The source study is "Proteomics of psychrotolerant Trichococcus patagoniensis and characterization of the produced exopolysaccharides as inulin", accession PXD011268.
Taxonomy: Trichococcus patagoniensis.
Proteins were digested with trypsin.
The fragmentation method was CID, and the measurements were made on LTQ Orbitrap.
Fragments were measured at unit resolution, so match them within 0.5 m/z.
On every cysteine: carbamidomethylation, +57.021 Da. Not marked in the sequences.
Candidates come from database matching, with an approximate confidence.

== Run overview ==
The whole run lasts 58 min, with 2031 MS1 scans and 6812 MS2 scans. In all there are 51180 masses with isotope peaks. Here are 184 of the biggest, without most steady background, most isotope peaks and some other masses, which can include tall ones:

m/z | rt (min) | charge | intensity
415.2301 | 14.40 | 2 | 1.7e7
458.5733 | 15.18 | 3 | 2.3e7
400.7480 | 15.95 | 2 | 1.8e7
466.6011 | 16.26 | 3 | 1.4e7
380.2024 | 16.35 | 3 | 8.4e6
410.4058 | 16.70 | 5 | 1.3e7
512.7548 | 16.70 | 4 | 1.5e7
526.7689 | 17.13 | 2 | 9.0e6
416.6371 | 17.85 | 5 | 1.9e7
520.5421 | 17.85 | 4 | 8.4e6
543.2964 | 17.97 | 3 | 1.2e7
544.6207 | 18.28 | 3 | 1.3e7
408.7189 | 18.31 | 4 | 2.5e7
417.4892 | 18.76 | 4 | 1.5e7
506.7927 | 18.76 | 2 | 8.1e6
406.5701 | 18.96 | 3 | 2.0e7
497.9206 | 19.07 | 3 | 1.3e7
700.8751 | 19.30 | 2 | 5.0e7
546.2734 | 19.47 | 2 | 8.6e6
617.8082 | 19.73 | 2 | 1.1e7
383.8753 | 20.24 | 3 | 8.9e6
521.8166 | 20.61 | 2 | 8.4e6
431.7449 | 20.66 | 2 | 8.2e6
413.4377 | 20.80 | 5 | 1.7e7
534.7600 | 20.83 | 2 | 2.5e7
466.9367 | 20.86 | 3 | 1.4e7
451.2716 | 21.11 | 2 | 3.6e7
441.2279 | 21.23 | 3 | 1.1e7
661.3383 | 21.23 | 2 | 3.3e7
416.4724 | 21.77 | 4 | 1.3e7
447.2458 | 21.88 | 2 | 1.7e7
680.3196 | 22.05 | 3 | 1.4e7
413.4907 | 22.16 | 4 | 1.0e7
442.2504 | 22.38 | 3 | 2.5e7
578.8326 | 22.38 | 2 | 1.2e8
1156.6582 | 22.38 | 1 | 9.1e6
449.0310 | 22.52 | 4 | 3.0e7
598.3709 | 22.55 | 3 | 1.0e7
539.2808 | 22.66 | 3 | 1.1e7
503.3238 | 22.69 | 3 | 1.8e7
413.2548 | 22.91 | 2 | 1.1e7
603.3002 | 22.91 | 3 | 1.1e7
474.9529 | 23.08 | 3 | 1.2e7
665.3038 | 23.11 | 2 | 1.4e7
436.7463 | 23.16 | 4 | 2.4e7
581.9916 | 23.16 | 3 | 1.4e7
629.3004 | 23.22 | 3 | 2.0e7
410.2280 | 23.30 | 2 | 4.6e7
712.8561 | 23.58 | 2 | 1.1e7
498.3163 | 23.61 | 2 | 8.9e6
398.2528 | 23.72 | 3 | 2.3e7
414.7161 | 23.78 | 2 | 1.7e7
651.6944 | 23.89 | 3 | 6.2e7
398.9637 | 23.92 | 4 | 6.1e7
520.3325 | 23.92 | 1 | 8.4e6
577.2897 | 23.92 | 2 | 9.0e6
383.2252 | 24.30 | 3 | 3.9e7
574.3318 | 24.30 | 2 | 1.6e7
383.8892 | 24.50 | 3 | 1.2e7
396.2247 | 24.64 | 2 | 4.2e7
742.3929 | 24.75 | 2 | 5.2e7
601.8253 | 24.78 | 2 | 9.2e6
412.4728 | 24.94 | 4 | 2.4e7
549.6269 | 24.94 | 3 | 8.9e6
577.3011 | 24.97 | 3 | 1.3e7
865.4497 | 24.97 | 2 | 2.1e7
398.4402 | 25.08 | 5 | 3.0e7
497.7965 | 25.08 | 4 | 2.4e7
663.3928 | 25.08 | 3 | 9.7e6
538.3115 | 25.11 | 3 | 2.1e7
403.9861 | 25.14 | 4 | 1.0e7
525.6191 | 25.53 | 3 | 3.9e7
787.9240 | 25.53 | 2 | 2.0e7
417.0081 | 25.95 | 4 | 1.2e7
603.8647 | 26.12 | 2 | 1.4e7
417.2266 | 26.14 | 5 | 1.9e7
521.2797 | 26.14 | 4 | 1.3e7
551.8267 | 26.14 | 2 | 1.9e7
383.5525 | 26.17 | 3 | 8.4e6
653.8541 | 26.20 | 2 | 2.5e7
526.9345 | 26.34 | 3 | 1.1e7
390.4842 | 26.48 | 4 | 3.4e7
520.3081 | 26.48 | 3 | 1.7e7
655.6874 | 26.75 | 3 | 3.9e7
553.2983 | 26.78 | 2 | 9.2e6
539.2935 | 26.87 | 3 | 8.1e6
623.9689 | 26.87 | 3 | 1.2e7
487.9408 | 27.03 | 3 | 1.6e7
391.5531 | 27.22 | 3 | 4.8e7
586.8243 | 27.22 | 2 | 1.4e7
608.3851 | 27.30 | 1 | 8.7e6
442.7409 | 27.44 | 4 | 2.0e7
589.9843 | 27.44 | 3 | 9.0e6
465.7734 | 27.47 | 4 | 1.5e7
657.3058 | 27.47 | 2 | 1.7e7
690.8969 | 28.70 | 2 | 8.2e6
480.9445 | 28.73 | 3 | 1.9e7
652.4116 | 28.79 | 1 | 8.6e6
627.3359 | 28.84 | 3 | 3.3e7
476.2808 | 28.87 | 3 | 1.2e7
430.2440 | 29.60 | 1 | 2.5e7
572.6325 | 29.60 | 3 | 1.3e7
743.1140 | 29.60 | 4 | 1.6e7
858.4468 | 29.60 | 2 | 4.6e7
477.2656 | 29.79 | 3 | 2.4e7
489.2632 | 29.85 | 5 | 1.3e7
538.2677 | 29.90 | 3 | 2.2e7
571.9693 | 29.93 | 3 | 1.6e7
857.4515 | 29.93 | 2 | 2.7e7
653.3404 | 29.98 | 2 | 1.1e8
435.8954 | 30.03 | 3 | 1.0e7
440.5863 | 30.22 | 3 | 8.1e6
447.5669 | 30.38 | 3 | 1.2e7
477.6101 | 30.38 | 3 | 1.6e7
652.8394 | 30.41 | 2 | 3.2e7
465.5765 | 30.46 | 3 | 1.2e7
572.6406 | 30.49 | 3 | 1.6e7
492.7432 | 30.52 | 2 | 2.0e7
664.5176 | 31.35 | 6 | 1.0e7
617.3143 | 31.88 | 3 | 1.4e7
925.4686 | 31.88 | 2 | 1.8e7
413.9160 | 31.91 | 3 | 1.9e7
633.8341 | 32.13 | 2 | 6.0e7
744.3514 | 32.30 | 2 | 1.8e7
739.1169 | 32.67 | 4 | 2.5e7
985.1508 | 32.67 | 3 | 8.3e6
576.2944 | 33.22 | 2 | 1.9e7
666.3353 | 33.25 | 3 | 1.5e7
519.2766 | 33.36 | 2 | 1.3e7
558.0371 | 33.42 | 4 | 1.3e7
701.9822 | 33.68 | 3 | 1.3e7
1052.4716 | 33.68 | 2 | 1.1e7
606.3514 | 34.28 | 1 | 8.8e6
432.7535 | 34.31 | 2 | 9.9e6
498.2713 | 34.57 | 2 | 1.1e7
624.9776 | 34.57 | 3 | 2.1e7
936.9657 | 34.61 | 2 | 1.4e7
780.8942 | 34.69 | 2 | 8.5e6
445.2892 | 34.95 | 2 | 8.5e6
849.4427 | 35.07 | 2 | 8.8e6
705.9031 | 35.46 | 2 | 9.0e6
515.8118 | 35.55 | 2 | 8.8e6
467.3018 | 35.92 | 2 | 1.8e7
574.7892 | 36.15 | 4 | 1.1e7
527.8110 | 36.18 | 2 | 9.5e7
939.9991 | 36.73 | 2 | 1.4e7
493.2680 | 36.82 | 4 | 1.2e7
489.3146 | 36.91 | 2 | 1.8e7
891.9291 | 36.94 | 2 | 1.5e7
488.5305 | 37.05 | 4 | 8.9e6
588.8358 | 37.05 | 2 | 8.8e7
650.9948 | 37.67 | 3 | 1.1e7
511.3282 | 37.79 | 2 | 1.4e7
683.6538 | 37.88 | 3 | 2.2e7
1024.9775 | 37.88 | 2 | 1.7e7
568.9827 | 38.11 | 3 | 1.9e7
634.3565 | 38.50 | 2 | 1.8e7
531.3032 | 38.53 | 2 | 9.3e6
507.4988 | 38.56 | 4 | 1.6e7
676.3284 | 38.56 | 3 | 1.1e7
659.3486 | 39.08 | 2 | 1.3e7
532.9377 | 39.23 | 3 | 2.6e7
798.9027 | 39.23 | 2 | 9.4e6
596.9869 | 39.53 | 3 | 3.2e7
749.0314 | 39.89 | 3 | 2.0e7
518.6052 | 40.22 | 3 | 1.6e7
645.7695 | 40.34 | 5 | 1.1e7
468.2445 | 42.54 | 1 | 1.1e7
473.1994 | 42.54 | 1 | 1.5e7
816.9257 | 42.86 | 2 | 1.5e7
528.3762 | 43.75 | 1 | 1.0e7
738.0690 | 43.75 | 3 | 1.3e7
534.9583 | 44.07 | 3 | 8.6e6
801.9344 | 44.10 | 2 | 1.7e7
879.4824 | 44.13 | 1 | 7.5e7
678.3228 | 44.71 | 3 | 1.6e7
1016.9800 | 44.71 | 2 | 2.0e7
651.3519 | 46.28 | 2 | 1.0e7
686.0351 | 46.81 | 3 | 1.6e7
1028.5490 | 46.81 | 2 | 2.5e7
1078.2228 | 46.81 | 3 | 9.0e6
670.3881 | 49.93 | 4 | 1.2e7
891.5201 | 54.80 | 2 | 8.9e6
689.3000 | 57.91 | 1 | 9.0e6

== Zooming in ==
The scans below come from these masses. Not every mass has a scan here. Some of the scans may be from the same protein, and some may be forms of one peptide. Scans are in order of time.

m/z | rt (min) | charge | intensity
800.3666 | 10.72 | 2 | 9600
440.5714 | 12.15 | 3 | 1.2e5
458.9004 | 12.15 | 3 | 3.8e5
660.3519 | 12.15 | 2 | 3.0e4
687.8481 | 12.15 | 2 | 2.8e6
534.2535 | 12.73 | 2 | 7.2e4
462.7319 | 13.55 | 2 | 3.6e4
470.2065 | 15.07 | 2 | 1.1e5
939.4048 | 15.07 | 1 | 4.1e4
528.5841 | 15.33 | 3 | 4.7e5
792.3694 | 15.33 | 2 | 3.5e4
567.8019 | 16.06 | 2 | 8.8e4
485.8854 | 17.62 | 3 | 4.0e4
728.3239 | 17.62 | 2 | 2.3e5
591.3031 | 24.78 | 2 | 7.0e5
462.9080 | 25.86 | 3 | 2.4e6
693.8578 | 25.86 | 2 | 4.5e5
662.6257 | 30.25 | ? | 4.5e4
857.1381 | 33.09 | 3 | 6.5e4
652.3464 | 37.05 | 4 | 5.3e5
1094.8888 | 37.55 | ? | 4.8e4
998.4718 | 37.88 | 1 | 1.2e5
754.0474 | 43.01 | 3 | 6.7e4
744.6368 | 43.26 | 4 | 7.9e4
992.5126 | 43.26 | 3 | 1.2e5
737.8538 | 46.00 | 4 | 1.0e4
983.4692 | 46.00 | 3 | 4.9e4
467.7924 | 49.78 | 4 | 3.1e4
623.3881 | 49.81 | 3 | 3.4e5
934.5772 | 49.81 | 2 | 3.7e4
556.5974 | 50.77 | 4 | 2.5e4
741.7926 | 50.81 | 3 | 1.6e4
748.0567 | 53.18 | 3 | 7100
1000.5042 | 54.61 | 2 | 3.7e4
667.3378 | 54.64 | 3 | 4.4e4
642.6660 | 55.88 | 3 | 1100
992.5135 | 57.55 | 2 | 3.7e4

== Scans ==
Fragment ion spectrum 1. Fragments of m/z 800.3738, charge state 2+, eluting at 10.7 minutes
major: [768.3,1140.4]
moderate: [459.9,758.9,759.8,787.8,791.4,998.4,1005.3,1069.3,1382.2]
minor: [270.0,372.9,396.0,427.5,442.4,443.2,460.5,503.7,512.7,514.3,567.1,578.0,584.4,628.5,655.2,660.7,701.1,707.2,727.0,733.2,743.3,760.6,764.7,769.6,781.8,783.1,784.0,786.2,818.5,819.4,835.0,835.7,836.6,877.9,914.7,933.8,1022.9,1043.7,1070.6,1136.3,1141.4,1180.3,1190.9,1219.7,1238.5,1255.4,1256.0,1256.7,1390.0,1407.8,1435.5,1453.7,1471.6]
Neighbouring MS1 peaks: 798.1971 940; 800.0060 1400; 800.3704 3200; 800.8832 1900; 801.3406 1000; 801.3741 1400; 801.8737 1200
Top candidate: KSEDAAYQENM(ox)VAK [99%]
From: Major membrane immunogen (Membrane-anchored lipoprotein) (C8U37_11116, A0A2T5IJG5)
Peak labels:
707.2 y6
998.4 y8
1069.3 y9
1140.4 y10
1471.6 y13
1136.3 b10
1238.5 y11-NH3
1005.3 b9-NH3
1435.5 b13-H2O
791.4 precursor-H2O++
1141.4 y10 isotope

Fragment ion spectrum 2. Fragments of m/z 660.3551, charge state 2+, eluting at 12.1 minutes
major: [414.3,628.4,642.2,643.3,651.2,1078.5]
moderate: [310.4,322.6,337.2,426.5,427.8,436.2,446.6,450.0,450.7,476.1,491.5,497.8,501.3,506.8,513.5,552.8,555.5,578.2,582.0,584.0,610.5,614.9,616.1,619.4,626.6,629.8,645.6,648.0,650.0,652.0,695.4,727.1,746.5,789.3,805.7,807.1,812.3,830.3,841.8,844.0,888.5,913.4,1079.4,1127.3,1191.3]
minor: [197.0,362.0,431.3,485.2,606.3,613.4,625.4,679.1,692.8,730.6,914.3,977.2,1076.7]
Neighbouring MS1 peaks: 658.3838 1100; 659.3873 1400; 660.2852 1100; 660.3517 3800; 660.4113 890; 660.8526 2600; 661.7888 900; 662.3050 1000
Top candidate: KITM(ox)TSEVPAAR [99%]
From: Homoserine kinase (thrB, A0A2T5IR07)
Peak labels:
414.3 y4
642.2 y6
830.3 y8
1078.5 y10
1191.3 y11
807.1 b7
812.3 y8-H2O
789.3 b7-H2O
888.5 b8-H2O
651.2 precursor-H2O++
1079.4 y10 isotope

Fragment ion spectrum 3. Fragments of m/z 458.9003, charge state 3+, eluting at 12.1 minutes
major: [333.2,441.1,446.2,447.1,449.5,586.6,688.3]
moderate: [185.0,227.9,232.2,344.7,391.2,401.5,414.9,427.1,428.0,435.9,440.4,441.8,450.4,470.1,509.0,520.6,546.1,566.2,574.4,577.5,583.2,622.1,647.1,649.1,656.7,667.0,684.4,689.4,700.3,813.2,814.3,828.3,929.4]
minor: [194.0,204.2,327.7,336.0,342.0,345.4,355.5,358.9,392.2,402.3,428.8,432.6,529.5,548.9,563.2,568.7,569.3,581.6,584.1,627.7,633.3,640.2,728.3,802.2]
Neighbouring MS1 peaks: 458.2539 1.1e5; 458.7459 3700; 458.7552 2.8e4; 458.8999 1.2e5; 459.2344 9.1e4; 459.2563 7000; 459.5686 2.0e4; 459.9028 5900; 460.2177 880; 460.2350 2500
Top candidate: LANETGAATVNEGK [99%]
From: PTS system IIC component (Gat family) (C8U37_110108, A0A2T5IK24)
Peak labels:
333.2 y3
447.1 y4
546.1 y5
647.1 y6
185.0 b2
728.3 b8
586.6 b12++
929.4 y10-H2O
414.9 y9-H2O++ or b9++

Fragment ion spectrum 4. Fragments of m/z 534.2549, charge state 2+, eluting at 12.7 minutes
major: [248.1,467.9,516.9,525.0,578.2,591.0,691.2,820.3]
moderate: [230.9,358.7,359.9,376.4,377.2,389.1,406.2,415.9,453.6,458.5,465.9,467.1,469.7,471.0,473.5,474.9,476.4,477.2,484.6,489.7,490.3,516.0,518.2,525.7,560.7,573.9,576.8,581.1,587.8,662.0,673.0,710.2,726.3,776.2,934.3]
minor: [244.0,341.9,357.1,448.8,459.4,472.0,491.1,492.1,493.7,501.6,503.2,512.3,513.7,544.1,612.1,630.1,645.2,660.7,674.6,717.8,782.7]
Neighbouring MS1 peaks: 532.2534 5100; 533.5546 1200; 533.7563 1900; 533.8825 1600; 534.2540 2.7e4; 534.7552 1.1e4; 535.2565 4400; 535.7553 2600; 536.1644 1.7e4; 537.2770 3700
Top candidate: KYNATIEND [99%]
From: PTS system IIC component (Gat family) (C8U37_110108, A0A2T5IK24)
Peak labels:
248.1 y2
377.2 y3
490.3 y4
591.0 y5
662.0 y6
776.2 y7
406.2 b3
477.2 b4
578.2 b5
691.2 b6
820.3 b7
934.3 b8
467.9 b8++
230.9 y2-NH3
359.9 y3-NH3
645.2 y6-NH3
389.1 b3-NH3
525.0 precursor-H2O++

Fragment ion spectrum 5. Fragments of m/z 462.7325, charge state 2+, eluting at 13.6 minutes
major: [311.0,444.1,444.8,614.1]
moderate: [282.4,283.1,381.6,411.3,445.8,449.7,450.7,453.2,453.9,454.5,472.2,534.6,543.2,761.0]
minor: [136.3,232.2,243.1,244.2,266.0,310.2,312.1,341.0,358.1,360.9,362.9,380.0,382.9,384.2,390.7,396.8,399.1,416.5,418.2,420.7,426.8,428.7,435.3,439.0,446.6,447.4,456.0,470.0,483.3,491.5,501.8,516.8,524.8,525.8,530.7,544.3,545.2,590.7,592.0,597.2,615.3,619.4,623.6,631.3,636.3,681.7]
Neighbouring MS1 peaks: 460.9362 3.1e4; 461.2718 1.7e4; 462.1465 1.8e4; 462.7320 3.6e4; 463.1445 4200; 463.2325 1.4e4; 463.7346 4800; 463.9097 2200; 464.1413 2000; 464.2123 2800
Top candidate: YFAANNPK [99%]
From: Uncharacterized protein (C8U37_10614, A0A2T5IM28)
Peak labels:
244.2 y2
358.1 y3
472.2 y4
543.2 y5
614.1 y6
381.6 y7++
311.0 b2
341.0 y3-NH3
283.1 a2
761.0 y7 or b7-NH3
453.9 precursor-H2O++
544.3 y5 isotope

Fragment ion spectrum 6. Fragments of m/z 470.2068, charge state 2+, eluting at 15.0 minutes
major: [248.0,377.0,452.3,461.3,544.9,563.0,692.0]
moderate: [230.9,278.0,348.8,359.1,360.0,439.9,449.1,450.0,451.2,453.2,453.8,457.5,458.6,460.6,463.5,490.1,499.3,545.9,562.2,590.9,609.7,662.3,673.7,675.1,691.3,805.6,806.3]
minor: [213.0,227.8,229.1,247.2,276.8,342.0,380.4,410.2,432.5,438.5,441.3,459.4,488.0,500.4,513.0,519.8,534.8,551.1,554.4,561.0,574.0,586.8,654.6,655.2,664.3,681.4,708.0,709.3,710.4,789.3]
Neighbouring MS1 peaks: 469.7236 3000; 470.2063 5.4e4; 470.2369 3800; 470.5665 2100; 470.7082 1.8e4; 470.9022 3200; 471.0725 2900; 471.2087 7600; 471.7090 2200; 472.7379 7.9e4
Against scan 4, this peptide measures about 128.10 Da lighter. The peaks in common include scan 4's y2, y3, y4 and y5. Moved by the same mass: that scan's b3 to 278.0 (b2 here), b4 to 348.8 (b3 here), b5 to 450.0 (b4 here), b6 to 563.0 (b5 here), b7 to 692.0 (b6 here).
Top candidate: YNATIEND [99%]
From: PTS system IIC component (Gat family) (C8U37_110108, A0A2T5IK24)
Peak labels:
248.0 y2
377.0 y3
490.1 y4
590.9 y5
278.0 b2
348.8 b3
450.0 b4
563.0 b5
692.0 b6
806.3 b7
230.9 y2-NH3
574.0 y5-NH3
544.9 b5-H2O
675.1 b6-NH3
461.3 precursor-H2O++
545.9 b5-H2O isotope

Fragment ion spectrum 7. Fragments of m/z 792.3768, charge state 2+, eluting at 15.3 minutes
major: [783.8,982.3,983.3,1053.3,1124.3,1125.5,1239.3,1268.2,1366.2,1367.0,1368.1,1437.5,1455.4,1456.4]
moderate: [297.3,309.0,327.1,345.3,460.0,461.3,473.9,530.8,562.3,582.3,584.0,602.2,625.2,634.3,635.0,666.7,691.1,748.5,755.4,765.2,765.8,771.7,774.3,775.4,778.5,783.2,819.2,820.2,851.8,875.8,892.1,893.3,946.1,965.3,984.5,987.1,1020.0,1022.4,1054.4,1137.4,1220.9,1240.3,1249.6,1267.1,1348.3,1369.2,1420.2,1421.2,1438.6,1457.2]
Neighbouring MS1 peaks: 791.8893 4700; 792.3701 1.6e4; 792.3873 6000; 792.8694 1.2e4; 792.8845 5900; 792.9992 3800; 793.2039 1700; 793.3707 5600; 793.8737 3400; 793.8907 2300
Relative to scan 1, this peptide measures about 15.99 Da lighter. Moved by the same mass: scan 1's y6 to 691.1, y8 to 982.3, y9 to 1053.3, y10 to 1124.3, y13 to 1455.4.
Top candidate: KSEDAAYQENMVAK [99%]
From: Major membrane immunogen (Membrane-anchored lipoprotein) (C8U37_11116, A0A2T5IJG5)
Peak labels:
562.3 y5
691.1 y6
819.2 y7
982.3 y8
1053.3 y9
1124.3 y10
1239.3 y11
1455.4 y13
460.0 b4
530.8 b5
602.2 b6
765.2 b7
1022.4 b9
1366.2 b12
1437.5 b13
965.3 y8-NH3
327.1 b3-H2O
584.0 b6-H2O
1348.3 b12-H2O
783.2 precursor-H2O++
820.2 y7 isotope
983.3 y8 isotope
1054.4 y9 isotope
1240.3 y11 isotope
1367.0 b12 isotope
1438.6 b13 isotope
1456.4 y13 isotope

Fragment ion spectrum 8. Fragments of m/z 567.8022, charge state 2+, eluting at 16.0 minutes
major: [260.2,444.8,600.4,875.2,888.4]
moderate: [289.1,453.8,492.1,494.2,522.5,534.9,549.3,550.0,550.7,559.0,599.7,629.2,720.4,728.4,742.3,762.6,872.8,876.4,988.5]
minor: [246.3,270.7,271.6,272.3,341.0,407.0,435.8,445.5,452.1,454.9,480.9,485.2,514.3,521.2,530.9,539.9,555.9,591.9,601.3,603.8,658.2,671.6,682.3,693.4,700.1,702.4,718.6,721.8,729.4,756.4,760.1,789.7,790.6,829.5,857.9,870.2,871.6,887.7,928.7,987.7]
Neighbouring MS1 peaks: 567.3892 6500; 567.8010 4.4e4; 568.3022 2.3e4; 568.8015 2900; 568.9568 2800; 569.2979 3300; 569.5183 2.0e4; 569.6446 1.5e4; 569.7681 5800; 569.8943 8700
Top candidate: FVCKPQDLK [99%]
From: Phosphoribosylformylglycinamidine synthase subunit PurQ (purQ, A0A2T5IIG9)
Peak labels:
260.2 y2
600.4 y5
728.4 y6
888.4 y7
444.8 y7++
494.2 y8++
407.0 b3
875.2 b7
988.5 b8
742.3 b6-H2O
559.0 precursor-H2O++
601.3 y5 isotope
729.4 y6 isotope
876.4 b7 isotope

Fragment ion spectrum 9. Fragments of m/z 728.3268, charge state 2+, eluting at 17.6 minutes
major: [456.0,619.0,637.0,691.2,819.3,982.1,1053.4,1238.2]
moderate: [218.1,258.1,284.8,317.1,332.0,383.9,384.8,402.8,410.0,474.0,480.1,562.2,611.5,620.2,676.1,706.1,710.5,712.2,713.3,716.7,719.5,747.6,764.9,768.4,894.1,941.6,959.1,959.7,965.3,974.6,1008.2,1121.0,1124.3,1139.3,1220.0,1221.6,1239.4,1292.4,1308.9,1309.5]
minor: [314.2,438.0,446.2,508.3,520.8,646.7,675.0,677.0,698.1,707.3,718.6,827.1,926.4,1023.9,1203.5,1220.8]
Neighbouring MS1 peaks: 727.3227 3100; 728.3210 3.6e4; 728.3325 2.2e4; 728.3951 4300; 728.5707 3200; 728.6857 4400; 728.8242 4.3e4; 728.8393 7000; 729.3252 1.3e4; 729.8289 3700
Compared with scan 7, the neutral mass is about 128.10 Da lighter. Recurring here: scan 7's y5, y6, y7, y8, y9, y10 and y11. Moved by the same mass: scan 7's b4 to 332.0 (b3 here), b5 to 402.8 (b4 here), b6 to 474.0 (b5 here), b7 to 637.0 (b6 here), b9 to 894.1 (b8 here).
Top candidate: SEDAAYQENMVAK [99%]
From: Major membrane immunogen (Membrane-anchored lipoprotein) (C8U37_11116, A0A2T5IJG5)
Peak labels:
218.1 y2
317.1 y3
562.2 y5
691.2 y6
819.3 y7
410.0 y7++
982.1 y8
1053.4 y9
1124.3 y10
1239.4 y11
332.0 b3
402.8 b4
474.0 b5
637.0 b6
894.1 b8
1008.2 b9
1139.3 b10
1238.2 b11
1309.5 b12
965.3 y8-NH3
384.8 b4-H2O
456.0 b5-H2O
619.0 b6-H2O
1292.4 b12-NH3

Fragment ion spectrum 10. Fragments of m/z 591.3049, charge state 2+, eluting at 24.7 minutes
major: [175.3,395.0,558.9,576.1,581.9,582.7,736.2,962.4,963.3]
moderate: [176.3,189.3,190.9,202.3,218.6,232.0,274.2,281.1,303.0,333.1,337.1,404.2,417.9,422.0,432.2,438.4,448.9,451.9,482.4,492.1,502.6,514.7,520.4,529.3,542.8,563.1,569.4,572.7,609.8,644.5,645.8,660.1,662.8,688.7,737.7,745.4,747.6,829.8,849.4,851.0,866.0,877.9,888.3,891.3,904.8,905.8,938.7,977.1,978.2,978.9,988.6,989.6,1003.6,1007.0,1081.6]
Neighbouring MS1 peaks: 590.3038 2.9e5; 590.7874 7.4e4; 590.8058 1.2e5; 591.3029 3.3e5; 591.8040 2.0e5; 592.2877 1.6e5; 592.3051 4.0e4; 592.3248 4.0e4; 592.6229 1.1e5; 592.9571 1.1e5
Top candidate: FANIM(ox)SEVVR [95%]
From: Phosphoribosylformylglycinamidine synthase subunit PurQ (purQ, A0A2T5IIG9)
Peak labels:
175.3 y1
274.2 y2
736.2 y6
849.4 y7
963.3 y8
482.4 y8++
333.1 b3
576.1 b5-NH3
891.3 b8-NH3
581.9 precursor-H2O++

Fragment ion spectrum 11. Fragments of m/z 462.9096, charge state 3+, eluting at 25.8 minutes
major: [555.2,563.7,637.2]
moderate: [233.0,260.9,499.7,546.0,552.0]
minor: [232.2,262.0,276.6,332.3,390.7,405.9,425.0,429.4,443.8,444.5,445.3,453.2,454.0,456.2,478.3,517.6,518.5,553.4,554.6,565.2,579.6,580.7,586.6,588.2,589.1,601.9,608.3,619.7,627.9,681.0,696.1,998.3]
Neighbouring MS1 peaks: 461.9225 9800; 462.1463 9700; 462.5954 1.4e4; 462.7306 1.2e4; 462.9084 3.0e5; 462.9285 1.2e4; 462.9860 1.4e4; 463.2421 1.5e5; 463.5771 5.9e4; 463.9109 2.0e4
Top candidate: LFQSMVENYKK [99%]
From: Phosphoribosylformylglycinamidine synthase subunit PurQ (purQ, A0A2T5IIG9)
Peak labels:
552.0 y4
681.0 y5
998.3 y8
499.7 y8++
563.7 y9++
637.2 y10++
260.9 b2
554.6 y9-H2O++
233.0 a2

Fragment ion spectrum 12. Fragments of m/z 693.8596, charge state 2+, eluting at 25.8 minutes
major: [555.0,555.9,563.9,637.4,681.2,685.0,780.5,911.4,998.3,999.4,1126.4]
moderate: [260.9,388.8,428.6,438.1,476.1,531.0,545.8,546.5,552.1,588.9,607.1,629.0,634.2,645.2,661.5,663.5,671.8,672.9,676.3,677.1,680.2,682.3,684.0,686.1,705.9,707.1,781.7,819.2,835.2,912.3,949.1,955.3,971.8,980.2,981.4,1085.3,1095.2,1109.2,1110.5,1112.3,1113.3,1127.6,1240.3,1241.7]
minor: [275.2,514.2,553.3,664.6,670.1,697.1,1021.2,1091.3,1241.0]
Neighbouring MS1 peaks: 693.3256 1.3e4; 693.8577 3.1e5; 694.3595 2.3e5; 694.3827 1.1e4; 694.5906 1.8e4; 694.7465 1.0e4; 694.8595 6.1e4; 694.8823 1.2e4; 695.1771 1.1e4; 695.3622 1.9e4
Same neutral mass as scan 11, in a different charge state and at about the same time. Shared peaks include scan 11's b2, y4, y5, y8, y9++ and y10++.
Top candidate: LFQSMVENYKK [99%]
From: Phosphoribosylformylglycinamidine synthase subunit PurQ (purQ, A0A2T5IIG9)
Peak labels:
275.2 y2
438.1 y3
552.1 y4
681.2 y5
780.5 y6
911.4 y7
998.3 y8
1126.4 y9
563.9 y9++
637.4 y10++
260.9 b2
476.1 b4
607.1 b5
835.2 b7
1112.3 b9
1095.2 b9-NH3
685.0 precursor-H2O++
553.3 y4 isotope
682.3 y5 isotope
781.7 y6 isotope
912.3 y7 isotope
999.4 y8 isotope
1113.3 b9 isotope

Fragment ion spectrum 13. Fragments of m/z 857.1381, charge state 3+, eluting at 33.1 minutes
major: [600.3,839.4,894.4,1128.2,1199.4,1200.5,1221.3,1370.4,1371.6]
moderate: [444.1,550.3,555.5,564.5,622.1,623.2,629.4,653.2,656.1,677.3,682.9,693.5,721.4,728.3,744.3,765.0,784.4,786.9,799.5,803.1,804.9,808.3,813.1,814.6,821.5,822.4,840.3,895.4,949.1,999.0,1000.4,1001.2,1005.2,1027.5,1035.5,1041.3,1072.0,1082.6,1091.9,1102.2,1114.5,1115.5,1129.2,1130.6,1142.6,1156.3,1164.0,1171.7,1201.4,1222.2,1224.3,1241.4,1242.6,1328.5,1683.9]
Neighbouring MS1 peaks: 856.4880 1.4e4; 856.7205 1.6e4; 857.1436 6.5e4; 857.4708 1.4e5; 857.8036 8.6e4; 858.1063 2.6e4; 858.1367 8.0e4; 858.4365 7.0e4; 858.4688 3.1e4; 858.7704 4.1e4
Top candidate: KVNPNVEIYALEPTDSAVLSGKPK [99%]
From: Cysteine synthase (C8U37_10336, A0A2T5IP97)
Peak labels:
629.4 y6
728.3 y7
799.5 y8
1001.2 y10
1102.2 y11
1199.4 y12
600.3 y12++
1328.5 y13
721.4 y14++
1114.5 y21++
1171.7 y22++
1221.3 y23++
814.6 y23+++
894.4 b8
1128.2 b10
1241.4 b11
1370.4 b12
1683.9 b15
1027.5 b19++
808.3 b23+++ or y23-H2O+++
895.4 b8 isotope
1129.2 b10 isotope
1200.5 y12 isotope

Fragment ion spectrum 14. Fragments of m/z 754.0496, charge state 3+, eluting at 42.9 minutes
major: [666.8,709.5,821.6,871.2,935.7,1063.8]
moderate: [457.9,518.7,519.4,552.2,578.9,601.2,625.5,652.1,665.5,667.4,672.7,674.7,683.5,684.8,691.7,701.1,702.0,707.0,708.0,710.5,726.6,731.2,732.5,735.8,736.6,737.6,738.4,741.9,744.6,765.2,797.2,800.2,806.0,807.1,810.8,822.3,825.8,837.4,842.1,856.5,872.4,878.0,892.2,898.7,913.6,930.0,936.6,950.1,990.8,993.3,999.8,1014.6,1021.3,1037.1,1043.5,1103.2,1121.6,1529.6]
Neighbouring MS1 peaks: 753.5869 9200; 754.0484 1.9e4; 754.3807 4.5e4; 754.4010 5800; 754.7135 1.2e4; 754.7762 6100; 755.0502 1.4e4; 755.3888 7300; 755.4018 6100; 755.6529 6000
Top candidate: AGVGPADYFPQLNAQLVEKQD [70%]
From: Major membrane immunogen (Membrane-anchored lipoprotein) (C8U37_11116, A0A2T5IJG5), if the peptide is right
Peak labels:
519.4 y4
691.7 y12++
552.2 b11++
821.6 b16++
871.2 b17++
935.7 b18++
1063.8 b20++
913.6 y8-NH3
731.2 b8 or y6

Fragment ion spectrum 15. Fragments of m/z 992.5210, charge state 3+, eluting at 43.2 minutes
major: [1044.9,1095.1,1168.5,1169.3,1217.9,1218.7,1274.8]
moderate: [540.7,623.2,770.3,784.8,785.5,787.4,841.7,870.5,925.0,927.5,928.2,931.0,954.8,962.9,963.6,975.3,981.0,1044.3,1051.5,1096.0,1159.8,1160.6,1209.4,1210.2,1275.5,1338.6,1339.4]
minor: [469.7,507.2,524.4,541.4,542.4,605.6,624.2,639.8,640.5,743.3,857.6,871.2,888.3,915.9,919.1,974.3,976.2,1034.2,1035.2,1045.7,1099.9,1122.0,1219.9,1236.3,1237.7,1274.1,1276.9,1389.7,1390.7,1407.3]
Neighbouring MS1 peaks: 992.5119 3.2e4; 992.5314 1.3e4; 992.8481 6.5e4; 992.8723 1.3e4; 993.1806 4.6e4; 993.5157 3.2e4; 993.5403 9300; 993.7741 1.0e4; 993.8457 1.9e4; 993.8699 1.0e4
Top candidate: ANNQIVFTYANGNPNGSIEDIAGIINKK [90%]
From: Phosphoribosylformylglycinamidine synthase subunit PurQ (purQ, A0A2T5IIG9)
Peak labels:
784.8 y15++
927.5 y18++
962.9 y19++
1044.9 y20++
1095.1 y21++
1168.5 y22++
1217.9 y23++
1274.8 y24++
1338.6 y25++
541.4 b5
640.5 b6
787.4 b7
888.3 b8
1237.7 b24++
1159.8 y22-H2O++
1209.4 y23-H2O++
1389.7 b13-H2O
870.5 y17++ or b8-H2O

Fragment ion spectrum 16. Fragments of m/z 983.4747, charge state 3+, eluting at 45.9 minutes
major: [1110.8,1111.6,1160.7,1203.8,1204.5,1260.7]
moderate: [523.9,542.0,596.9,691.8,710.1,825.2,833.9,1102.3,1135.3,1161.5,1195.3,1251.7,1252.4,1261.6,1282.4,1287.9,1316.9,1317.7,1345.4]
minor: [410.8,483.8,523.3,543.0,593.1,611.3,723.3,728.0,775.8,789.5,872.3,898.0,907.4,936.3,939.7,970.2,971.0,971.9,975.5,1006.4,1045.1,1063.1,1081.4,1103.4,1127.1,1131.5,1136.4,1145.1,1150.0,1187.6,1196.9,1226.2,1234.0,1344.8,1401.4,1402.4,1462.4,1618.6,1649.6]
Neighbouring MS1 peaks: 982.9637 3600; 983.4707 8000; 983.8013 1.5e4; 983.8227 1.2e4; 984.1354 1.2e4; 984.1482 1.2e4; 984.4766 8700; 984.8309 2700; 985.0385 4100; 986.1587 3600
Top candidate: EGEIISVPIAHGEGNYFCDAETLADLK [99%]
From: Phosphoribosylformylglycinamidine synthase subunit PurQ (purQ, A0A2T5IIG9)
Peak labels:
975.5 y9
1135.3 y10
1282.4 y11
723.3 y12++
970.2 y17++
1110.8 y20++
1160.7 y21++
1204.5 y22++
1260.7 y23++
1316.9 y24++
542.0 b5
825.2 b8
833.9 b16++
907.4 b17++
1145.1 b21++
1287.9 b24++
1345.4 b25++
523.9 b5-H2O
710.1 b7-H2O
543.0 b5 isotope
1136.4 y10 isotope

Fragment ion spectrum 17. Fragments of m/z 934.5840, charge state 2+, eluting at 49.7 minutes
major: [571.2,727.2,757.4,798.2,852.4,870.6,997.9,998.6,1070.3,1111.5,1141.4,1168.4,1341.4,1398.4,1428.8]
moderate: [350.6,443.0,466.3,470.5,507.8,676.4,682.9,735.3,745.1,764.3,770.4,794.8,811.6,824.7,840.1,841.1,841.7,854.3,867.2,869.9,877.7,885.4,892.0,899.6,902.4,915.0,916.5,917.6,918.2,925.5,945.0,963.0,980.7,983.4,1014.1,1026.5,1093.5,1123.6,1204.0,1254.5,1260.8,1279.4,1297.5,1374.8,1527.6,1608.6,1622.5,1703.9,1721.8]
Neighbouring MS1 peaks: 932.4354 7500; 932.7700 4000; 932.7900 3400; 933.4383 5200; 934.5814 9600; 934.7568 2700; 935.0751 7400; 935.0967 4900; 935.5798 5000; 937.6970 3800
Top candidate: VKIVSSIASLIGETPIIK [99%]
From: Cysteine synthase (C8U37_10336, A0A2T5IP97)
Peak labels:
571.2 y5
757.4 y7
870.6 y8
983.4 y9
1070.3 y10
1141.4 y11
1254.5 y12
1341.4 y13
1428.8 y14
1527.6 y15
764.3 y15++
727.2 b7
798.2 b8
885.4 b9
443.0 b9++
998.6 b10
1111.5 b11
1168.4 b12
1297.5 b13
1398.4 b14
1608.6 b16
1721.8 b17
867.2 b9-H2O
1093.5 b11-H2O
1279.4 b13-H2O
1703.9 b17-H2O
770.4 a8
852.4 y8-H2O or b17-H2O++
925.5 precursor-H2O++

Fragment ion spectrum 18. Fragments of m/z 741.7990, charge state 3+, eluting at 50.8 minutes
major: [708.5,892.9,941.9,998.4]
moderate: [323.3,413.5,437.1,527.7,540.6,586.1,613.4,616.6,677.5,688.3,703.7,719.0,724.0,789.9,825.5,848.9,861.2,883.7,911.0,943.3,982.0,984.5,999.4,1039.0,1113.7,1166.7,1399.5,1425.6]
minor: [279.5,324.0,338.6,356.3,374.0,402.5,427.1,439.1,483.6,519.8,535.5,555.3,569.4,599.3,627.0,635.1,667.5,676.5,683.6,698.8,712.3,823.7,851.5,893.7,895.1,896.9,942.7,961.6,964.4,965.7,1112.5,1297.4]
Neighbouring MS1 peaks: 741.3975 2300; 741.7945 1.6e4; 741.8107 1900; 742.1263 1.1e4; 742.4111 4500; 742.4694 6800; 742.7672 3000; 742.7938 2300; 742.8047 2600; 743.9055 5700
Top candidate: VKIVSSIASLIGETPIIKLNK [99%]
From: Cysteine synthase (C8U37_10336, A0A2T5IP97)
Peak labels:
825.5 y7
1112.5 y10
613.4 y11++
848.9 y16++
892.9 y17++
941.9 y18++
861.2 b17++
1039.0 b20++
323.3 b3-H2O
998.4 b10 or y19++

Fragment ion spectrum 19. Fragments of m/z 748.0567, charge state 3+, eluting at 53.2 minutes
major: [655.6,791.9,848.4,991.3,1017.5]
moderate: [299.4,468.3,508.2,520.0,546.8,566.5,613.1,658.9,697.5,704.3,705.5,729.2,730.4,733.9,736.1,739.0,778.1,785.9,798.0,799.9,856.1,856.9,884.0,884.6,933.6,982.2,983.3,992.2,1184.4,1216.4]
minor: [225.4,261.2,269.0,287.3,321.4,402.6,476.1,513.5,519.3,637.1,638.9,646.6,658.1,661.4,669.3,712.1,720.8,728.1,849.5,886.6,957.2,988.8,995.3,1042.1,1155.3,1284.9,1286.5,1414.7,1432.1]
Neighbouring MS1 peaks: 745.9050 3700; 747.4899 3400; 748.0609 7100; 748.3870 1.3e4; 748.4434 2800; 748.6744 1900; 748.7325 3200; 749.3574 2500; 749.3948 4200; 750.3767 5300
Top candidate: LFSQALSPISEAISDFM(ox)KNK [90%]
From: PTS system IIC component (Gat family) (C8U37_110108, A0A2T5IK24)
Peak labels:
791.9 y14++
848.4 y15++
884.0 y16++
476.1 b4
655.6 y18-H2O+++
729.2 b7-H2O
730.4 b7-NH3
991.3 y18++ or b18++

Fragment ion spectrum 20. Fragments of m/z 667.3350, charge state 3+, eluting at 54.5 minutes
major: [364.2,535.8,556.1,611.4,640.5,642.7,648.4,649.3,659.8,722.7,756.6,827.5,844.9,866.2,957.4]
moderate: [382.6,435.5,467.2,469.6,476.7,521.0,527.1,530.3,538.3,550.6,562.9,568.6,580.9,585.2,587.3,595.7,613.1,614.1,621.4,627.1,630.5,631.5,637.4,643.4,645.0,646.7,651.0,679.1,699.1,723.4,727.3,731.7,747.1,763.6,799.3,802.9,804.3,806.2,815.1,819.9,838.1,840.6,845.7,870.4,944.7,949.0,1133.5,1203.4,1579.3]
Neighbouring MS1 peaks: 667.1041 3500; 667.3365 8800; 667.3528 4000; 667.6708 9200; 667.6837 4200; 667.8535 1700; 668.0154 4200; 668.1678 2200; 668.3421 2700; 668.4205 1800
Top candidate: LFSQALSPISEAISDFM(ox)K [90%]
From: PTS system IIC component (Gat family) (C8U37_110108, A0A2T5IK24)
Peak labels:
556.1 y4
756.6 y6
827.5 y7
957.4 b9
587.3 b11++
722.7 b14++
538.3 y4-H2O
530.3 b5-NH3

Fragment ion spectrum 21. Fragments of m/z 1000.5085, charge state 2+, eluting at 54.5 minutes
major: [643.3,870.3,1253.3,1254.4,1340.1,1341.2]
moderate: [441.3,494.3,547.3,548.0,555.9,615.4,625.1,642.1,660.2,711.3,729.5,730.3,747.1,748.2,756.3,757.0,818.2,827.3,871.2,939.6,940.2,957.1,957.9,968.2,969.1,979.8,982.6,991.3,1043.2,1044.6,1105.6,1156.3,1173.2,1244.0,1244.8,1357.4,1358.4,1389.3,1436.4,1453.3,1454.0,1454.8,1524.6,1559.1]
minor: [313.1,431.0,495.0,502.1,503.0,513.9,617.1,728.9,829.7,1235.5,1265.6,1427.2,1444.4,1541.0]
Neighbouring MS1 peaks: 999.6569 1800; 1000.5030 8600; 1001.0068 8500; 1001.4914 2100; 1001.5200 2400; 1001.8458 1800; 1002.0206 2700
Top candidate: LFSQALSPISEAISDFM(ox)K [99%]
From: PTS system IIC component (Gat family) (C8U37_110108, A0A2T5IK24)
Peak labels:
441.3 y3
643.3 y5
756.3 y6
1043.2 y9
1253.3 y11
1453.3 y13
1524.6 y14
870.3 y16++
547.3 b5
660.2 b6
747.1 b7
1044.6 b10
1357.4 b13
625.1 y5-H2O
1235.5 y11-H2O
1436.4 y13-NH3
642.1 b6-H2O
730.3 b7-NH3
827.3 y7 or b8-NH3
991.3 precursor-H2O++
748.2 b7 isotope
1254.4 y11 isotope
1358.4 b13 isotope

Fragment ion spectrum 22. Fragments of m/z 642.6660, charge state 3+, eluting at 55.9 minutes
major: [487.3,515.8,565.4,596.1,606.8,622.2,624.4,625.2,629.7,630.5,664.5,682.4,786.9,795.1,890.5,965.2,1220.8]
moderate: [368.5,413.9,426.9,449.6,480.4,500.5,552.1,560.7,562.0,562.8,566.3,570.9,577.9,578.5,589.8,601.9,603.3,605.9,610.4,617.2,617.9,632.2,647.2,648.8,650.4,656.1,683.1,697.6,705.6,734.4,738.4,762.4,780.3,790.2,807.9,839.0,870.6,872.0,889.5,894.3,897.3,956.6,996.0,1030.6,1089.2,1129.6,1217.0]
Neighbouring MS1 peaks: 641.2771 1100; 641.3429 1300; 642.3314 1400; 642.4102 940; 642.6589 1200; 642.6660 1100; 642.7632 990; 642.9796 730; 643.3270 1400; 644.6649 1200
Top candidate: GSSISNMLVAAVFSGDIEK picked at isotope +1 [65%]
From: Homoserine kinase (thrB, A0A2T5IR07), if the peptide is right
Peak labels:
795.1 y7
894.3 y8
965.2 y9
624.4 y12++
790.2 b8
480.4 b10++
515.8 b11++
565.4 b12++
682.4 b14++
413.9 b5-H2O

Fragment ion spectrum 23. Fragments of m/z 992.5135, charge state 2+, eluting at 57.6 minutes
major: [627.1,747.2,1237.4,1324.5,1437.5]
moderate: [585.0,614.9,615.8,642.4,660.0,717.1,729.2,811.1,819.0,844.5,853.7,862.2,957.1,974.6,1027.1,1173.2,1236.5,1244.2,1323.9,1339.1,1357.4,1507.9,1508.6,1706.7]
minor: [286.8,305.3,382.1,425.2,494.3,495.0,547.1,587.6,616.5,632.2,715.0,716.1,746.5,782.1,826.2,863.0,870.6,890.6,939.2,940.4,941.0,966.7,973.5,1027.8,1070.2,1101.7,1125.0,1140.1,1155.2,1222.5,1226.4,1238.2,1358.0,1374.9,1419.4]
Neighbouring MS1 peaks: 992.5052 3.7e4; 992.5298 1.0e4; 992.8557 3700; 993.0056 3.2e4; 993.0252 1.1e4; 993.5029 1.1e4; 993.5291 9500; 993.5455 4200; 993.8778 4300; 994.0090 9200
Relative to scan 21, the neutral mass is about 15.99 Da lighter. The peaks in common include that scan's b5, b6, b7 and b13. Shifted by that mass: that scan's y3 to 425.2, y5 to 627.1, y9 to 1027.1, y11 to 1237.4, y13 to 1437.5.
Top candidate: LFSQALSPISEAISDFMK [99%]
From: PTS system IIC component (Gat family) (C8U37_110108, A0A2T5IK24)
Peak labels:
425.2 y3
627.1 y5
811.1 y7
1027.1 y9
1237.4 y11
1324.5 y12
1437.5 y13
1508.6 y14
862.2 y16++
547.1 b5
660.0 b6
747.2 b7
844.5 b8
957.1 b9
1357.4 b13
1419.4 y13-H2O
729.2 b7-H2O
826.2 b8-H2O
1226.4 b12-H2O
632.2 a6

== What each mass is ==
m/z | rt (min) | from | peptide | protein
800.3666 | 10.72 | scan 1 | KSEDAAYQENM(ox)VAK | Major membrane immunogen (Membrane-anchored lipoprotein) (A0A2T5IJG5)
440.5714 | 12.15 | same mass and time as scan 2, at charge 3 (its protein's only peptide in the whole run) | KITM(ox)TSEVPAAR | thrB (rests on one peptide)
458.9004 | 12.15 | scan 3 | LANETGAATVNEGK | PTS system IIC component (Gat family) (A0A2T5IK24)
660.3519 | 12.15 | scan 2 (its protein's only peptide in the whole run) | KITM(ox)TSEVPAAR | thrB (rests on one peptide)
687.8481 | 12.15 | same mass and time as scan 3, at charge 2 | LANETGAATVNEGK | PTS system IIC component (Gat family) (A0A2T5IK24)
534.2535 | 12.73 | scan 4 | KYNATIEND | PTS system IIC component (Gat family) (A0A2T5IK24)
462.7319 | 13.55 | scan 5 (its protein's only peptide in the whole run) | YFAANNPK | Uncharacterized protein (A0A2T5IM28) (rests on one peptide)
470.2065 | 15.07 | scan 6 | YNATIEND | PTS system IIC component (Gat family) (A0A2T5IK24)
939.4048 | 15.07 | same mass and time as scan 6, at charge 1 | YNATIEND | PTS system IIC component (Gat family) (A0A2T5IK24)
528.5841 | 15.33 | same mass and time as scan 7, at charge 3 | KSEDAAYQENMVAK | Major membrane immunogen (Membrane-anchored lipoprotein) (A0A2T5IJG5)
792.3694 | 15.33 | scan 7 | KSEDAAYQENMVAK | Major membrane immunogen (Membrane-anchored lipoprotein) (A0A2T5IJG5)
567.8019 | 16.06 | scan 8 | FVCKPQDLK | purQ
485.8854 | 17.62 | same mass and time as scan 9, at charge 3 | SEDAAYQENMVAK | Major membrane immunogen (Membrane-anchored lipoprotein) (A0A2T5IJG5)
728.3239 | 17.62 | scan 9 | SEDAAYQENMVAK | Major membrane immunogen (Membrane-anchored lipoprotein) (A0A2T5IJG5)
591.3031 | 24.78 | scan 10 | FANIM(ox)SEVVR | purQ
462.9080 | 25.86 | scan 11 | LFQSMVENYKK | purQ
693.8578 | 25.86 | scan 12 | LFQSMVENYKK | purQ
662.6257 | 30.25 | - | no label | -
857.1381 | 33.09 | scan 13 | KVNPNVEIYALEPTDSAVLSGKPK | Cysteine synthase (A0A2T5IP97)
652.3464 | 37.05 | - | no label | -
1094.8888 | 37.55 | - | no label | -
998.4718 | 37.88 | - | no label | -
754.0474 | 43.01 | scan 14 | AGVGPADYFPQLNAQLVEKQD (uncertain) | Major membrane immunogen (Membrane-anchored lipoprotein) (A0A2T5IJG5), if the peptide is right
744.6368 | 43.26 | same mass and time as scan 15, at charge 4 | ANNQIVFTYANGNPNGSIEDIAGIINKK | purQ
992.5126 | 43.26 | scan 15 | ANNQIVFTYANGNPNGSIEDIAGIINKK | purQ
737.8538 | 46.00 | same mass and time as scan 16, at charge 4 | EGEIISVPIAHGEGNYFCDAETLADLK | purQ
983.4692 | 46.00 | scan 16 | EGEIISVPIAHGEGNYFCDAETLADLK | purQ
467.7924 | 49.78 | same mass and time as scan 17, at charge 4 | VKIVSSIASLIGETPIIK | Cysteine synthase (A0A2T5IP97)
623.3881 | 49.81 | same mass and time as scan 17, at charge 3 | VKIVSSIASLIGETPIIK | Cysteine synthase (A0A2T5IP97)
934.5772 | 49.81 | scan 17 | VKIVSSIASLIGETPIIK | Cysteine synthase (A0A2T5IP97)
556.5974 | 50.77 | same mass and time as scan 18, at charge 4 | VKIVSSIASLIGETPIIKLNK | Cysteine synthase (A0A2T5IP97)
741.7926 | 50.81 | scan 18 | VKIVSSIASLIGETPIIKLNK | Cysteine synthase (A0A2T5IP97)
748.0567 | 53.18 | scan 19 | LFSQALSPISEAISDFM(ox)KNK | PTS system IIC component (Gat family) (A0A2T5IK24)
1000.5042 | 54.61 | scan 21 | LFSQALSPISEAISDFM(ox)K | PTS system IIC component (Gat family) (A0A2T5IK24)
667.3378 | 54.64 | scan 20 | LFSQALSPISEAISDFM(ox)K | PTS system IIC component (Gat family) (A0A2T5IK24)
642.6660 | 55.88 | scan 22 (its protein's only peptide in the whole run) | GSSISNMLVAAVFSGDIEK picked at isotope +1 (uncertain) | thrB, if the peptide is right (rests on one peptide)
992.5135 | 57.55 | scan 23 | LFSQALSPISEAISDFMK | PTS system IIC component (Gat family) (A0A2T5IK24)

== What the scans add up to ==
- Scans 1, 7 and 9: 2 peptides of Major membrane immunogen (Membrane-anchored lipoprotein) (C8U37_11116, A0A2T5IJG5). These scans cover residues 103-116 of its 181 residues. Scan 14 may belong here too.
- Scans 3, 4, 6, 19, 20, 21 and 23: 5 peptides of PTS system IIC component (Gat family) (C8U37_110108, A0A2T5IK24). These scans cover residues 267-286, 381-394 and 440-448 of its 448 residues.
- Scans 8, 10, 11, 12, 15 and 16: 5 peptides of Phosphoribosylformylglycinamidine synthase subunit PurQ (purQ, A0A2T5IIG9). These scans cover residues 65-74, 110-118, 132-186 and 212-222 of its 226 residues.
- Scans 13, 17 and 18: 3 peptides of Cysteine synthase (C8U37_10336, A0A2T5IP97). These scans cover residues 2-22 and 193-216 of its 308 residues.